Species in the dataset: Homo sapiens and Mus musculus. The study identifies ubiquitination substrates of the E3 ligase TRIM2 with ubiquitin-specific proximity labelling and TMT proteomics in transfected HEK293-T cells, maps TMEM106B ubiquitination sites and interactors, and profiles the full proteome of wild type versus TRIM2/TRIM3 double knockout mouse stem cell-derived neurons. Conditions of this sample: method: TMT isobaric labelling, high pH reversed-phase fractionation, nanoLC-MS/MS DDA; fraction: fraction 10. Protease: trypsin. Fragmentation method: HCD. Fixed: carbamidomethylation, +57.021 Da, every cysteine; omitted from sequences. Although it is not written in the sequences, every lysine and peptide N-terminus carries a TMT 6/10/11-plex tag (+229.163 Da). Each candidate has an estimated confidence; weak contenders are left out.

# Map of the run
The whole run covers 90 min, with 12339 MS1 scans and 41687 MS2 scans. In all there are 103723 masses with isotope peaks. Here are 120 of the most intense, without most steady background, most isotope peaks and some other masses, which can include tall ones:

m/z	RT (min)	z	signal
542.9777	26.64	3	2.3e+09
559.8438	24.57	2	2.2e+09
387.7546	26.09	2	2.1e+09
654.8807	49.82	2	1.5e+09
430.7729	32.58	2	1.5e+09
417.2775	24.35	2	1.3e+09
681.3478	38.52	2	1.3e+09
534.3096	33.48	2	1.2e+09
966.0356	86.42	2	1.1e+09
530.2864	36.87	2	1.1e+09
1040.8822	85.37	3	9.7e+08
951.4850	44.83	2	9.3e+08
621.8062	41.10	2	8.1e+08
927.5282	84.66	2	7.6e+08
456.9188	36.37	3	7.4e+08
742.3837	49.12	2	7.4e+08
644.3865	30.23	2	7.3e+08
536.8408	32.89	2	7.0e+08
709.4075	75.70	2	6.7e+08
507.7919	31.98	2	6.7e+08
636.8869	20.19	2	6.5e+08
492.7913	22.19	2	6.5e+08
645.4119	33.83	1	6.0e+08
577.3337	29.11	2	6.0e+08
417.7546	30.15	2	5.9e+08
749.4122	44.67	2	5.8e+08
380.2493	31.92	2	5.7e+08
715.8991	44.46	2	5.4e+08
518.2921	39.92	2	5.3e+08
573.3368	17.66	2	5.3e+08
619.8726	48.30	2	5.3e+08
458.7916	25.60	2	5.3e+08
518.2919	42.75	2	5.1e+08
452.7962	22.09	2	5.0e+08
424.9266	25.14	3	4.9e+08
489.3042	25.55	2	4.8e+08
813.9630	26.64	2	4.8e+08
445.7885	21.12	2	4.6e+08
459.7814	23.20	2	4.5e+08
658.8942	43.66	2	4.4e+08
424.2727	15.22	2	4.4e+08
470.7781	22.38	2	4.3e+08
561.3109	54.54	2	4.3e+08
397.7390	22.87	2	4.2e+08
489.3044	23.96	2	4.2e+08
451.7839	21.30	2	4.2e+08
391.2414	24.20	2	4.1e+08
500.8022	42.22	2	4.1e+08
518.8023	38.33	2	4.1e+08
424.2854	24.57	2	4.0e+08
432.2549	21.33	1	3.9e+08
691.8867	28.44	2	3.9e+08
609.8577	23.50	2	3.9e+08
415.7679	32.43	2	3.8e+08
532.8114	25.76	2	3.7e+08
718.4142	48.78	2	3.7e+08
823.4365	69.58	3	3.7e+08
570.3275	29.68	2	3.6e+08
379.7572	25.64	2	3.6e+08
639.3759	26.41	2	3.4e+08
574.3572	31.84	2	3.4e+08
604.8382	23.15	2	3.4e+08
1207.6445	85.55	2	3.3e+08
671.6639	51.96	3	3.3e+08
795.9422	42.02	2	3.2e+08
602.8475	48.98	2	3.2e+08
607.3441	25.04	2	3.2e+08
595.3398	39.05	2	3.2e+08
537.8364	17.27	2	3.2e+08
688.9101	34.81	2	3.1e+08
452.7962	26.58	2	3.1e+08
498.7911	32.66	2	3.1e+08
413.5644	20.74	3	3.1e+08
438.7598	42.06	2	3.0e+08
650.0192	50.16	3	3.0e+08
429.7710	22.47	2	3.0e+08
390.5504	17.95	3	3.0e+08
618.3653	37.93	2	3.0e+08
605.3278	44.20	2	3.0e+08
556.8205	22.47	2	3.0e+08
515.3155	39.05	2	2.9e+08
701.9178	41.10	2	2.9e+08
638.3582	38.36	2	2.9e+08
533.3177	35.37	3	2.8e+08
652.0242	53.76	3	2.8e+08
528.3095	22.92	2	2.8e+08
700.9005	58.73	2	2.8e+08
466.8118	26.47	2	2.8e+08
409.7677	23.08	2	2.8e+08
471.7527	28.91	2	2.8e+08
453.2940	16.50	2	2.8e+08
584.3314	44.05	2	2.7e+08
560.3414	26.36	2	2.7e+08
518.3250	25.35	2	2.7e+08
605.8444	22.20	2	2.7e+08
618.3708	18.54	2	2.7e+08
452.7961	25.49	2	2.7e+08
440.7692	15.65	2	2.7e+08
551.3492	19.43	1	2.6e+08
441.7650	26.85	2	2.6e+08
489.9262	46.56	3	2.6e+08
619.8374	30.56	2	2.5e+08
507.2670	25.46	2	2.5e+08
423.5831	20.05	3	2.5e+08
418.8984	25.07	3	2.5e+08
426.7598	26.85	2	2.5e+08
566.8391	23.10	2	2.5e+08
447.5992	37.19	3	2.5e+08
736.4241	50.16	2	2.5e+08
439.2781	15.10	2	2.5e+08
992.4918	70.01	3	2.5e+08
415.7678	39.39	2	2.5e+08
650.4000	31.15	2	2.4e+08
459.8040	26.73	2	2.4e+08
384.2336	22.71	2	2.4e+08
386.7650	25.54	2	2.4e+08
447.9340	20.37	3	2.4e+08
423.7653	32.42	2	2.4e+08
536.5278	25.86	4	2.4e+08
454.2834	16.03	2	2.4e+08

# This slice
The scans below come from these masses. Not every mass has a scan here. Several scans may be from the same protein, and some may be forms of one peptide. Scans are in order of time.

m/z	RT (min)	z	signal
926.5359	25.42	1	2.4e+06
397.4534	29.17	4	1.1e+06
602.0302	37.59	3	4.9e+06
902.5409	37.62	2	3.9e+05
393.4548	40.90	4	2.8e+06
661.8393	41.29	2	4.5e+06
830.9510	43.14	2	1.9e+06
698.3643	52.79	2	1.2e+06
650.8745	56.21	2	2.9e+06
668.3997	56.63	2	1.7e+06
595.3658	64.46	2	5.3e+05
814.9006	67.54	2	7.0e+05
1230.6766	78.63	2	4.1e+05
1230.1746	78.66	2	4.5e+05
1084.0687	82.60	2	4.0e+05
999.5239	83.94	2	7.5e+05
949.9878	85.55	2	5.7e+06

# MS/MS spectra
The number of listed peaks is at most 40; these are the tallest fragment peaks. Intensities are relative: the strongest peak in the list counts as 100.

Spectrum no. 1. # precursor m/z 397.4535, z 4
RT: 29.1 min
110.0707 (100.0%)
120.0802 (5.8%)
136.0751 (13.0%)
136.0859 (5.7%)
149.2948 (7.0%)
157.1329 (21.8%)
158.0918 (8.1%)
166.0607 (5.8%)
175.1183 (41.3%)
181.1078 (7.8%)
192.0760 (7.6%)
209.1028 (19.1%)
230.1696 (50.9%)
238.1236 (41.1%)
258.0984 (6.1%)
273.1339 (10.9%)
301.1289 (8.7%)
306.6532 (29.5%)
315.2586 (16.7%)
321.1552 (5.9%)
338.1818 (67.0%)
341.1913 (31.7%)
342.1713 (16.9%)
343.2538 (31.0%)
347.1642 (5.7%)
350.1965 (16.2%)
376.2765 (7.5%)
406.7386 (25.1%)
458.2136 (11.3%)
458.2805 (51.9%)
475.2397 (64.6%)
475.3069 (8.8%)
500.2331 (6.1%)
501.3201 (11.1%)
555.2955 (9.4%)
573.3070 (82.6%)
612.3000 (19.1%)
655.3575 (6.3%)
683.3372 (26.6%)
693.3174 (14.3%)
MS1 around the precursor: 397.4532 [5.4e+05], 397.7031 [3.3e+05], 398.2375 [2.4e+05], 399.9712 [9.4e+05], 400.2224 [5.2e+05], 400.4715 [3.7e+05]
Ions assigned:
175.1183  y1+
338.1818  y2+
475.2397  y3+
238.1236  y3++
612.3000  y4+
306.6532  y4++
683.3372  y5+
342.1713  y5++
343.2538  b1+
458.2805  b2+
573.3070  b3+
158.0918  y1-NH3+
321.1552  y2-NH3+
458.2136  y3-NH3+
555.2955  b3-H2O+
315.2586  a1+
181.1078  internal AH-CO
209.1028  internal AH
273.1339  internal HY-CO
301.1289  internal HY
110.0707  imm H
136.0751  imm Y
230.1696  tag ion
Assignment: LDDM[Oxidation]AIAHHYR
Est. probability: 99%

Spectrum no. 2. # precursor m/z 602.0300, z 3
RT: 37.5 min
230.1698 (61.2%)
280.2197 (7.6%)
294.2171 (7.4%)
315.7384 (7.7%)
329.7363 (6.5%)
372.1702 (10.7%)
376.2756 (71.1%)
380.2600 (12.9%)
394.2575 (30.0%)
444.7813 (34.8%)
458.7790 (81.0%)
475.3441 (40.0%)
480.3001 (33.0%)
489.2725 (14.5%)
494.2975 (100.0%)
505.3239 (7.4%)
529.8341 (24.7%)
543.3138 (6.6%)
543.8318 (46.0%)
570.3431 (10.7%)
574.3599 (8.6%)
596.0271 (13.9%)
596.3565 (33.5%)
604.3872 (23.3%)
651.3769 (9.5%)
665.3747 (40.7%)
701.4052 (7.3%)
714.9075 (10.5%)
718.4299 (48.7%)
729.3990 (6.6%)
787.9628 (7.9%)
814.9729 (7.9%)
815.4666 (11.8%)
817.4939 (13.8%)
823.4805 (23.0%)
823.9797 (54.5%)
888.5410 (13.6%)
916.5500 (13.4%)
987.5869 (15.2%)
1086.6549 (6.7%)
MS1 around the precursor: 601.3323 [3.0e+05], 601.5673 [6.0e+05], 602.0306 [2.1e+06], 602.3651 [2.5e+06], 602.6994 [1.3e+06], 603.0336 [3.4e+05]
Ions assigned:
376.2756  y1+
475.3441  y2+
604.3872  y3+
718.4299  y4+
817.4939  y5+
888.5410  y6+
294.2171  b1++
329.7363  b2++
394.2575  b3++
916.5500  b4+
458.7790  b4++
987.5869  b5+
494.2975  b5++
1086.6549  b6+
543.8318  b6++
665.3747  b8++
714.9075  b9++
701.4052  y4-NH3+
596.0271  prec-H2O+++
596.3565  prec-NH3+++
230.1698  tag ion
Assignment: KAEEAVNEVK
Est. probability: 99%

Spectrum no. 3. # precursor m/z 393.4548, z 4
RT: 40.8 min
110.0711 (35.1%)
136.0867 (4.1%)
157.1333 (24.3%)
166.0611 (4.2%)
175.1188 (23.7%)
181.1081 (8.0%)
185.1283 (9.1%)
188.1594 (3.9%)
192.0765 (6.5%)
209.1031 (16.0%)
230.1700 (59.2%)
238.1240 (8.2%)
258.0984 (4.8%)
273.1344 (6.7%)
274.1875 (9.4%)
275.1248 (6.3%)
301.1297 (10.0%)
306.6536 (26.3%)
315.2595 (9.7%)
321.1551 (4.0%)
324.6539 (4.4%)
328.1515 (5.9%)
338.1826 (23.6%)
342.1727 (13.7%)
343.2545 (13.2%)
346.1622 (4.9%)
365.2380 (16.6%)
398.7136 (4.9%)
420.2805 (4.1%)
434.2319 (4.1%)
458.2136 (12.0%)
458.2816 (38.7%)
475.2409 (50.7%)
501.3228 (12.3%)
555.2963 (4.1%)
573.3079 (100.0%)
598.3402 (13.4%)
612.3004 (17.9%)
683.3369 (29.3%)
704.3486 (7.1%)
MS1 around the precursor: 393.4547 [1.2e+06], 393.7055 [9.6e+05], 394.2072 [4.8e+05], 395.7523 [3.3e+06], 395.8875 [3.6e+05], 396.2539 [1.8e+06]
Compared with scan 1, this peptide measures about 15.99 Da lighter. The peaks in common include scan 1's y1+, y2+, y3+, y3++, y4+, y4++, y5+ and y5++.
Ions assigned:
175.1188  y1+
338.1826  y2+
475.2409  y3+
238.1240  y3++
612.3004  y4+
306.6536  y4++
683.3369  y5+
342.1727  y5++
398.7136  y6++
434.2319  y7++
343.2545  b1+
458.2816  b2+
573.3079  b3+
704.3486  b4+
321.1551  y2-NH3+
458.2136  y3-NH3+
555.2963  b3-H2O+
315.2595  a1+
157.1333  internal AI-CO
181.1081  internal AH-CO
185.1283  internal AI
209.1031  internal AH
273.1344  internal HY-CO
275.1248  internal HH
301.1297  internal HY
346.1622  internal AHH
110.0711  imm H
230.1700  tag ion
Assignment: LDDMAIAHHYR
Est. probability: 99%

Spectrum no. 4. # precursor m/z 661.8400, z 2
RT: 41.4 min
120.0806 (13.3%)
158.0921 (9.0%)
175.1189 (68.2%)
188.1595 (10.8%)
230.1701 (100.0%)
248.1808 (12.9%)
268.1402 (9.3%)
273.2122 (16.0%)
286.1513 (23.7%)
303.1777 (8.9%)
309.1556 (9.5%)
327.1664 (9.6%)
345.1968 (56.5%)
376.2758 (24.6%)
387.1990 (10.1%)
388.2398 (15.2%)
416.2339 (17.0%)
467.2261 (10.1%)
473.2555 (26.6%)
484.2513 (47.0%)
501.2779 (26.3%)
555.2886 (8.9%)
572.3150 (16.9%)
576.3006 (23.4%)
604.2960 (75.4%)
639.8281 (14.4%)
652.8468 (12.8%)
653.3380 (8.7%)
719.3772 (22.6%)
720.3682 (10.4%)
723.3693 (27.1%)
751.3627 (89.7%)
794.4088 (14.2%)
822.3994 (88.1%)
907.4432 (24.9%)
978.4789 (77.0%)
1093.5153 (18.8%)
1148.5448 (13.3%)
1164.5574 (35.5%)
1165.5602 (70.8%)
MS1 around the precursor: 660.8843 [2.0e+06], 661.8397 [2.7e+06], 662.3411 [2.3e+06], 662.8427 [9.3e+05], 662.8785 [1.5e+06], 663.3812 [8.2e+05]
Ions assigned:
175.1189  y1+
303.1777  y2+
501.2779  y4+
572.3150  y5+
719.3772  y6+
907.4432  y8+
978.4789  y9+
345.1968  b1+
416.2339  b2+
473.2555  b3+
604.2960  b4+
751.3627  b5+
822.3994  b6+
158.0921  y1-NH3+
286.1513  y2-NH3+
387.1990  y3-NH3+
484.2513  y4-NH3+
555.2886  y5-NH3+
388.2398  a2+
576.3006  a4+
723.3693  a5+
794.4088  a6+
309.1556  internal PTQ-H2O
327.1664  internal PTQ
120.0806  imm F
230.1701  tag ion
Assignment: DAGMFAPTQR
Est. probability: 99%

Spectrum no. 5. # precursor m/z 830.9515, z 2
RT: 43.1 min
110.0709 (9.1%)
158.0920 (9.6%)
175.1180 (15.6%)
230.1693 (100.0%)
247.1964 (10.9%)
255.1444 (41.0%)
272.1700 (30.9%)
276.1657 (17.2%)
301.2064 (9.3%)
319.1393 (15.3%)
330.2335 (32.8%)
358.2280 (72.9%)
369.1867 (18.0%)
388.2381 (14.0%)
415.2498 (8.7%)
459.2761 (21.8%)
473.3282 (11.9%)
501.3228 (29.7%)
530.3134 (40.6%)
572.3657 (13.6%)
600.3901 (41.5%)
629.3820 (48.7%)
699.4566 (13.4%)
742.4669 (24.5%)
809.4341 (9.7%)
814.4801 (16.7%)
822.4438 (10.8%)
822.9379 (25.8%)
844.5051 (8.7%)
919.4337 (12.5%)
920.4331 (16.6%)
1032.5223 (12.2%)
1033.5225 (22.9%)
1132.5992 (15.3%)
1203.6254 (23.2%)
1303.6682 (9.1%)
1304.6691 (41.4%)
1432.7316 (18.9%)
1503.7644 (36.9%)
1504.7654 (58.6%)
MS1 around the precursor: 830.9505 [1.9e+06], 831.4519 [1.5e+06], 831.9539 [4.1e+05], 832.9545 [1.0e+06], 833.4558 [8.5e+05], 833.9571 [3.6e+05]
Ions assigned:
175.1180  y1+
272.1700  y2+
919.4337  y8+
1032.5223  y9+
1303.6682  y12+
358.2280  b1+
459.2761  b2+
530.3134  b3+
629.3820  b4+
742.4669  b5+
158.0920  y1-NH3+
255.1444  y2-NH3+
369.1867  y3-NH3+
330.2335  a1+
822.4438  prec-NH3++
319.1393  internal NGF
230.1693  tag ion
Assignment: QTAVITNNGFNPR
Est. probability: 99%

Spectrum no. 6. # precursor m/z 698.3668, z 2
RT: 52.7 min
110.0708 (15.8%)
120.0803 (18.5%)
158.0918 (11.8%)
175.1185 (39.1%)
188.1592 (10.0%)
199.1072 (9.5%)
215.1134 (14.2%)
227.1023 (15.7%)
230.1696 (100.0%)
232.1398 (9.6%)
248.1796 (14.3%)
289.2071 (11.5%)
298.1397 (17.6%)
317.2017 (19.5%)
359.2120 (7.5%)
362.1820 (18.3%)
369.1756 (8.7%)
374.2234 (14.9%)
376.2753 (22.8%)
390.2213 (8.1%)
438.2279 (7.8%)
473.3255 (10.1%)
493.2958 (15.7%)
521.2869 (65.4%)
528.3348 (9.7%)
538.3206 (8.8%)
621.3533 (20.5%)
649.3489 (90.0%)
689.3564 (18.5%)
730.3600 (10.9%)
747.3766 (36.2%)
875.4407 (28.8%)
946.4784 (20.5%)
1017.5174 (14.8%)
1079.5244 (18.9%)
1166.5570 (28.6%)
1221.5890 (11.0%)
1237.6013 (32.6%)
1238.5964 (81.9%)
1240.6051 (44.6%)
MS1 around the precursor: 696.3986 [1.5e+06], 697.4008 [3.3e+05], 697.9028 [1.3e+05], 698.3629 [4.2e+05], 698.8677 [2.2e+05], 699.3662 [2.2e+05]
Ions assigned:
175.1185  y1+
232.1398  y2+
747.3766  y7+
1079.5244  y10+
317.2017  b1+
374.2234  b2+
521.2869  b3+
649.3489  b4+
875.4407  b6+
946.4784  b7+
1017.5174  b8+
158.0918  y1-NH3+
215.1134  y2-NH3+
362.1820  y3-NH3+
289.2071  a1+
493.2958  a3+
621.3533  a4+
689.3564  prec-H2O++
199.1072  internal PE-CO
227.1023  internal PE
298.1397  internal PEA
369.1756  internal PEAA
120.0803  imm F
230.1696  tag ion
Assignment: SGFQPEAAFGR
Est. probability: 99%

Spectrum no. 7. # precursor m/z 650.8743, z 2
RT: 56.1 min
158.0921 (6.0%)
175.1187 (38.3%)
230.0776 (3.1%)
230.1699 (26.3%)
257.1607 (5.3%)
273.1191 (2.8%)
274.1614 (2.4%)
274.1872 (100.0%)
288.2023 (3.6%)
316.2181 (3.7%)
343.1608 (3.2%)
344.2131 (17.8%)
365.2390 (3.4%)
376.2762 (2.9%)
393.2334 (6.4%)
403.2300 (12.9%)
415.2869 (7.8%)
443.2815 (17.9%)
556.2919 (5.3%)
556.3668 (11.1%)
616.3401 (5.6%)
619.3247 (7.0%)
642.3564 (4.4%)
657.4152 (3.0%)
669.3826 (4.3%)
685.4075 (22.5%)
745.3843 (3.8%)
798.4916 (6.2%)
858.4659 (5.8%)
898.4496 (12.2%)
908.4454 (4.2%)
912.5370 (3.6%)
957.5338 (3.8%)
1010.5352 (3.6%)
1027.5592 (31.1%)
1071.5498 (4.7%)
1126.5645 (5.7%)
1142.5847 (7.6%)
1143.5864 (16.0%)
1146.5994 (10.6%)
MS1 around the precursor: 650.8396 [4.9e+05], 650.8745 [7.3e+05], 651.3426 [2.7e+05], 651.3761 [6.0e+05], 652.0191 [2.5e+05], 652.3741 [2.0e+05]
Ions assigned:
175.1187  y1+
274.1872  y2+
616.3401  y5+
745.3843  y6+
858.4659  y7+
957.5338  y8+
344.2131  b1+
443.2815  b2+
556.3668  b3+
685.4075  b4+
798.4916  b5+
912.5370  b6+
1027.5592  b7+
158.0921  y1-NH3+
257.1607  y2-NH3+
1010.5352  b7-NH3+
316.2181  a1+
415.2869  a2+
657.4152  a4+
642.3564  prec-NH3++
230.0776  internal ND
343.1608  internal LND
230.1699  tag ion
Assignment: NVLELNDVR
Est. probability: 99%
Apparently also in the isolation window: YYLNDLDR [z=2] - y3+ 403.2300, b3+ 669.3826, b5+ 898.4496, y7+ 908.4454, b7+ 1126.5645

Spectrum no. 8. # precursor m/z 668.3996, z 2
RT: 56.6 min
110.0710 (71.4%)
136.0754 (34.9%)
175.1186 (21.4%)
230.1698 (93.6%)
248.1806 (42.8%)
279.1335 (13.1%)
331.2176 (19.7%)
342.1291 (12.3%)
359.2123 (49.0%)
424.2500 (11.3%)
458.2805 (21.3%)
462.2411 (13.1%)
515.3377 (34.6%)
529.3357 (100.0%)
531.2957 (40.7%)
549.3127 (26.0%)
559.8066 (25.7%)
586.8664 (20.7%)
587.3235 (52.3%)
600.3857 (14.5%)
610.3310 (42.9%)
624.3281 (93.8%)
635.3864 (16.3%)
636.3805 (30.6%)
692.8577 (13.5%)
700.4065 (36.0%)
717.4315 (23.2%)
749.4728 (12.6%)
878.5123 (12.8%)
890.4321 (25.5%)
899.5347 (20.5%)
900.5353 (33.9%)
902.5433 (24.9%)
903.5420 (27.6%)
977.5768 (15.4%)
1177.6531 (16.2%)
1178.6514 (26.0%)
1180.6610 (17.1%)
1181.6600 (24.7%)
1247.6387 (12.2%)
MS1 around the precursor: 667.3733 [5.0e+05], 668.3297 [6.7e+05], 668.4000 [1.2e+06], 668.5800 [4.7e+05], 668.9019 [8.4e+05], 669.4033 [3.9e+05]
Ions assigned:
279.1335  y2+
749.4728  y4+
878.5123  y5+
977.5768  y6+
359.2123  b1+
458.2805  b2+
587.3235  b3+
700.4065  b4+
529.3357  b5++
331.2176  a1+
136.0754  imm Y
230.1698  tag ion
Assignment: EVELKPY
Est. probability: 95%

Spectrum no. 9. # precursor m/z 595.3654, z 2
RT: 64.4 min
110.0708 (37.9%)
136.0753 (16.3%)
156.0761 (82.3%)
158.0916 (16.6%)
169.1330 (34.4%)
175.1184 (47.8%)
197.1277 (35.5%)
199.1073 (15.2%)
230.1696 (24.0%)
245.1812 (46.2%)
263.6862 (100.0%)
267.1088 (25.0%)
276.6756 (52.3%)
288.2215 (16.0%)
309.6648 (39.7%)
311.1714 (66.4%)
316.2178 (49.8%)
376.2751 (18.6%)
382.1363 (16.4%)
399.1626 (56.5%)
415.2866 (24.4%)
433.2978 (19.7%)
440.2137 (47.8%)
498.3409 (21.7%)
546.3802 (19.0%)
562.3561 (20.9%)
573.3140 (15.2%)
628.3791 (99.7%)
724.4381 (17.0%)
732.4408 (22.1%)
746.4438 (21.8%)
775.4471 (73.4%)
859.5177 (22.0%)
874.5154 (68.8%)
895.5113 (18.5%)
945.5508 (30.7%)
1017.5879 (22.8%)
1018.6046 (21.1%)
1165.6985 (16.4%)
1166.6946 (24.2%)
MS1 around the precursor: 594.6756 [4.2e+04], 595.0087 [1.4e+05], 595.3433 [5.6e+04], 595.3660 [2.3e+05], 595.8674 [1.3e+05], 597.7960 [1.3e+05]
Ions assigned: none
Assignment: unknown

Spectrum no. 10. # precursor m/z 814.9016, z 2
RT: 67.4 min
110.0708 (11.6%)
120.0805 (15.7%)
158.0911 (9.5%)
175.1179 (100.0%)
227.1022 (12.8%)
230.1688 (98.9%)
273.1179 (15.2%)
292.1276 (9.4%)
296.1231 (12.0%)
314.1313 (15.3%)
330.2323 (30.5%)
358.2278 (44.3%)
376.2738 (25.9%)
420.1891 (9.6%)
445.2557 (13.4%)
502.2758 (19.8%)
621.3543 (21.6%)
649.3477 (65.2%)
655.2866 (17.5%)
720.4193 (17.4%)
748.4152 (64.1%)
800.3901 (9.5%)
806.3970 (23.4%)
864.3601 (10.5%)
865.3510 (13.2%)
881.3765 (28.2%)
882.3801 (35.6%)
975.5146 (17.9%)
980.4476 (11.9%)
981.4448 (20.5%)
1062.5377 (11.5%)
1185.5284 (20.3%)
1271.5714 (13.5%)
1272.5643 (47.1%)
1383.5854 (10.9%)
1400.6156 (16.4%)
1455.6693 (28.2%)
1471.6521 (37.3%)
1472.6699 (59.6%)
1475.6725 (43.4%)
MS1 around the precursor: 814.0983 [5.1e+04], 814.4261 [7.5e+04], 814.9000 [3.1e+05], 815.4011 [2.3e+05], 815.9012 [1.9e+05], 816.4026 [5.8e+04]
Ions assigned:
175.1179  y1+
655.2866  y5+
881.3765  y7+
980.4476  y8+
1271.5714  y11+
358.2278  b1+
445.2557  b2+
502.2758  b3+
649.3477  b4+
748.4152  b5+
158.0911  y1-NH3+
273.1179  y2-NH3+
420.1891  y3-NH3+
864.3601  y7-NH3+
330.2323  a1+
621.3543  a4+
720.4193  a5+
227.1022  internal PE
292.1276  internal SGF
296.1231  internal PES-H2O
314.1313  internal PES
120.0805  imm F
230.1688  tag ion
Assignment: QSGFVPESMFDR
Est. probability: 99%

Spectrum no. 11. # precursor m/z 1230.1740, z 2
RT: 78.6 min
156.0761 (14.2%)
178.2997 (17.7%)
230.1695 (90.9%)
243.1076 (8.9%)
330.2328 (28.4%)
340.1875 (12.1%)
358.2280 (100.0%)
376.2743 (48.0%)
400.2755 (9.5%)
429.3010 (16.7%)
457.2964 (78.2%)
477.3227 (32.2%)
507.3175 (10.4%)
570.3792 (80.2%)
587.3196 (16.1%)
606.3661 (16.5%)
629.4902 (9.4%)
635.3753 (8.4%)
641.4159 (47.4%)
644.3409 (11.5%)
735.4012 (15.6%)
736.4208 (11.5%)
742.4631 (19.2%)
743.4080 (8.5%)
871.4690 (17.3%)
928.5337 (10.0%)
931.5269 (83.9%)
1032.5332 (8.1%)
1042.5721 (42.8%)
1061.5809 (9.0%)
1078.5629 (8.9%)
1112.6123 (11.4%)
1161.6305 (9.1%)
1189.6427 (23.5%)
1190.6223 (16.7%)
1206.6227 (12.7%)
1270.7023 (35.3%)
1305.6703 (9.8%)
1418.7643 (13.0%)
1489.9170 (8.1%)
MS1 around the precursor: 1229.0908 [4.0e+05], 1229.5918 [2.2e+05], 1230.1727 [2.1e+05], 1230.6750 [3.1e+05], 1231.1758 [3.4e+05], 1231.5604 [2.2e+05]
Ions assigned:
376.2743  y1+
477.3227  y2+
606.3661  y3+
735.4012  y4+
931.5269  y6+
1270.7023  y9+
358.2280  b1+
457.2964  b2+
570.3792  b3+
641.4159  b4+
742.4631  b5+
1042.5721  b8+
1189.6427  b9+
330.2328  a1+
429.3010  a2+
340.1875  internal PLE
230.1695  tag ion
Assignment: QVLATGQDFPLEPVEETK
Est. probability: 99%

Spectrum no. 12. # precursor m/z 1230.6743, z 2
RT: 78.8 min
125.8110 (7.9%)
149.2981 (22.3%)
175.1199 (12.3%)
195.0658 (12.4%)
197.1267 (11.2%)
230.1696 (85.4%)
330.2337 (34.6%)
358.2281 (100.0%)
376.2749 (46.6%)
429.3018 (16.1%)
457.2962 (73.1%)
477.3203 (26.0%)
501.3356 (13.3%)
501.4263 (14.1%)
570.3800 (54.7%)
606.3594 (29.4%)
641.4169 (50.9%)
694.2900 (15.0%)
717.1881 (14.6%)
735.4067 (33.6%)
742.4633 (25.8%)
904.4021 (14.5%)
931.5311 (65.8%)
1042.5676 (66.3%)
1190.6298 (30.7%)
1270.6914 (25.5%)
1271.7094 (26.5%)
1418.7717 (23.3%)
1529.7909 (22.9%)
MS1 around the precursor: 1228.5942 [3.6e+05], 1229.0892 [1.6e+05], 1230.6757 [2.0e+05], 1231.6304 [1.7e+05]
Ions assigned:
376.2749  y1+
477.3203  y2+
606.3594  y3+
735.4067  y4+
931.5311  y6+
358.2281  b1+
457.2962  b2+
570.3800  b3+
641.4169  b4+
742.4633  b5+
1042.5676  b8+
330.2337  a1+
429.3018  a2+
197.1267  internal PV
230.1696  tag ion
Assignment: QVLATGQDFPLEPVEETK with an M+1 precursor
Est. probability: 99%

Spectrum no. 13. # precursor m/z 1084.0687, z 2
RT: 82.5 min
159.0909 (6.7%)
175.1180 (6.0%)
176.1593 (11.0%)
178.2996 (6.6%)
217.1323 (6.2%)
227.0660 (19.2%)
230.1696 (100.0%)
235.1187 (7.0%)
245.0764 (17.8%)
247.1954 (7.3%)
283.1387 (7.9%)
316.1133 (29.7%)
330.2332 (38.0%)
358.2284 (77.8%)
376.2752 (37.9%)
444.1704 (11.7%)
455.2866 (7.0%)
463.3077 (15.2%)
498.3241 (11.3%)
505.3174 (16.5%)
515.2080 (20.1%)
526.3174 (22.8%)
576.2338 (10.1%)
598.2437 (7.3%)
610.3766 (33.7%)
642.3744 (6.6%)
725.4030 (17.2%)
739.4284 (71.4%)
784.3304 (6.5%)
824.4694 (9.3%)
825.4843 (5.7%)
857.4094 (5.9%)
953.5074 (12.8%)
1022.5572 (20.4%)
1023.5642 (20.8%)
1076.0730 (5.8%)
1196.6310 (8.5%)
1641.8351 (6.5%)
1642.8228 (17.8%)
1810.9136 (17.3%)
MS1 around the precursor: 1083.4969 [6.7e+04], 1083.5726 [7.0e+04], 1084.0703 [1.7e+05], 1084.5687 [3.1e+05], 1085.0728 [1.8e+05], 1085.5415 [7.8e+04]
Ions assigned:
376.2752  y1+
463.3077  y2+
610.3766  y3+
725.4030  y4+
824.4694  y5+
953.5074  y6+
1641.8351  y12+
358.2284  b1+
455.2866  b2+
526.3174  b3+
330.2332  a1+
498.3241  a3+
576.2338  internal PFSDE
230.1696  tag ion
Assignment: QPAPFSDEIEVDFSK
Est. probability: 99%

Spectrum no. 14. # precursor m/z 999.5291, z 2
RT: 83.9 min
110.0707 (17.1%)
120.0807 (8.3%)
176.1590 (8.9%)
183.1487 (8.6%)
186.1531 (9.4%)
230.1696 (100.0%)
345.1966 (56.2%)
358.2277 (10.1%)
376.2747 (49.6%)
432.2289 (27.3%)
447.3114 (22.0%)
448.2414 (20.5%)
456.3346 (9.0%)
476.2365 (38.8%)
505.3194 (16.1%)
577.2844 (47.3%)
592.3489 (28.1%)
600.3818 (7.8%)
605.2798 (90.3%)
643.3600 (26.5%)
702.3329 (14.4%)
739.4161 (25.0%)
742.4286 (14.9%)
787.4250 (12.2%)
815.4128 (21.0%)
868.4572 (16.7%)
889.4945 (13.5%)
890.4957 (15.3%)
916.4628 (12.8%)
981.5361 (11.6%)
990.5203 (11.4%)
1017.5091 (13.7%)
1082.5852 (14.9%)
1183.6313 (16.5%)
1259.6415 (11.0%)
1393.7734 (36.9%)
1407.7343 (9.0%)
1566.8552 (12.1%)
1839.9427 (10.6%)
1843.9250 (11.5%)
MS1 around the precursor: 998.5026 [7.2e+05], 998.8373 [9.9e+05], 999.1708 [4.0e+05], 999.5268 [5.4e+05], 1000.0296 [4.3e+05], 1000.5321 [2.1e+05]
Ions assigned:
376.2747  y1+
505.3194  y2+
592.3489  y3+
739.4161  y4+
868.4572  y5+
981.5361  y6+
1082.5852  y7+
1183.6313  y8+
1393.7734  y10+
345.1966  b1+
476.2365  b2+
605.2798  b3+
702.3329  b4+
815.4128  b5+
916.4628  b6+
1017.5091  b7+
1259.6415  b9+
448.2414  a2+
577.2844  a3+
787.4250  a5+
990.5203  prec-H2O++
120.0807  imm F
230.1696  tag ion
Assignment: DMEPLTTLEFSEK
Est. probability: 99%

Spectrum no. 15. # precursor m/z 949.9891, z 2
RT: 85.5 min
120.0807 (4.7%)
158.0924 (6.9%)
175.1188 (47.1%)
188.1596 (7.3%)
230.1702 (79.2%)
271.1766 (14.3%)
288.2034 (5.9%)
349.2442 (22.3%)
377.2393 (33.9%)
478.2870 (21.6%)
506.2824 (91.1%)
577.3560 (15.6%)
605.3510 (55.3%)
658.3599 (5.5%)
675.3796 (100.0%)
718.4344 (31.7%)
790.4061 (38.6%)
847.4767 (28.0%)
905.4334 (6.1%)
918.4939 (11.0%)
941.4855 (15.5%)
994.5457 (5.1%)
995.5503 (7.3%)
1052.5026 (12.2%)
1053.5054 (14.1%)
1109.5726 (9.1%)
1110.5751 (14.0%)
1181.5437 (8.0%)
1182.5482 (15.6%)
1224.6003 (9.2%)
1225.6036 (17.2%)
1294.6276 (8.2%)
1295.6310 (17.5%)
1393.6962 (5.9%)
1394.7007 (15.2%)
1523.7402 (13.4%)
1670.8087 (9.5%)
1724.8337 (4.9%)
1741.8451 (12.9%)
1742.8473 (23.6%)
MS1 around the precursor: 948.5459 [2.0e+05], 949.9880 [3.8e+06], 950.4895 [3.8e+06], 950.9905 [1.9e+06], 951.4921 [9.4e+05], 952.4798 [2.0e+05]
Ions assigned:
175.1188  y1+
288.2034  y2+
675.3796  y7+
790.4061  y8+
905.4334  y9+
1052.5026  y10+
1181.5437  y11+
1294.6276  y12+
1393.6962  y13+
377.2393  b1+
506.2824  b2+
605.3510  b3+
718.4344  b4+
847.4767  b5+
994.5457  b6+
1109.5726  b7+
1224.6003  b8+
158.0924  y1-NH3+
271.1766  y2-NH3+
349.2442  a1+
478.2870  a2+
577.3560  a3+
120.0807  imm F
230.1702  tag ion
1053.5054  y10+ isotope
Assignment: FEVIEFDDGSGSVLR
Est. probability: 99%

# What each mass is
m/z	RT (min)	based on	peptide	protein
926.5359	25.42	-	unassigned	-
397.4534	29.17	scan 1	LDDM[Oxidation]AIAHHYR	Runx1t1
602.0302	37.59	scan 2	KAEEAVNEVK	Runx1t1 (or a close relative)
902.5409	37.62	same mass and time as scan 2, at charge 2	KAEEAVNEVK	Runx1t1 (or a close relative)
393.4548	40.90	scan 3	LDDMAIAHHYR	Runx1t1
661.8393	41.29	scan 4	DAGMFAPTQR	Pcyt1a
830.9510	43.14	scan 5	QTAVITNNGFNPR	Plcd1
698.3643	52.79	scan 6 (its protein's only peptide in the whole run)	SGFQPEAAFGR	Hoxb4 (rests on one peptide)
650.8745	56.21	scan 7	NVLELNDVR	Ptprd
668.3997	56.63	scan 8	EVELKPY	Ptprd
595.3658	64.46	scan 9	unassigned	-
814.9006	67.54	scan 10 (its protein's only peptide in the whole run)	QSGFVPESMFDR	Chd7 (rests on one peptide)
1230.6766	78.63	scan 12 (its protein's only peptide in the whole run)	QVLATGQDFPLEPVEETK with an M+1 precursor	Alkbh1 (rests on one peptide)
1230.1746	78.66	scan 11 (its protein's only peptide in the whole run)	QVLATGQDFPLEPVEETK	Alkbh1 (rests on one peptide)
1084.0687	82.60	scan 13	QPAPFSDEIEVDFSK	Pcyt1a
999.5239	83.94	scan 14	DMEPLTTLEFSEK	Ptprd
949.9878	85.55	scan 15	FEVIEFDDGSGSVLR	Ptprd

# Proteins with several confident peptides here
- Scans 1, 2 and 3: 2 peptides of Protein CBFA2T1 (Runx1t1, Q61909). These scans cover residues 275-285 and 421-430 of its 577 residues. 1 of the peptides could also come from a close relative.
- Scans 4 and 13: 2 peptides of Choline-phosphate cytidylyltransferase A (Pcyt1a, P49586). These scans cover residues 43-57 and 187-196 of its 367 residues.
- Scans 7, 8, 14 and 15: 4 peptides of Receptor-type tyrosine-protein phosphatase delta (Ptprd, Q64487). These scans cover residues 69-83, 287-295, 864-876 and 1185-1191 of its 1912 residues.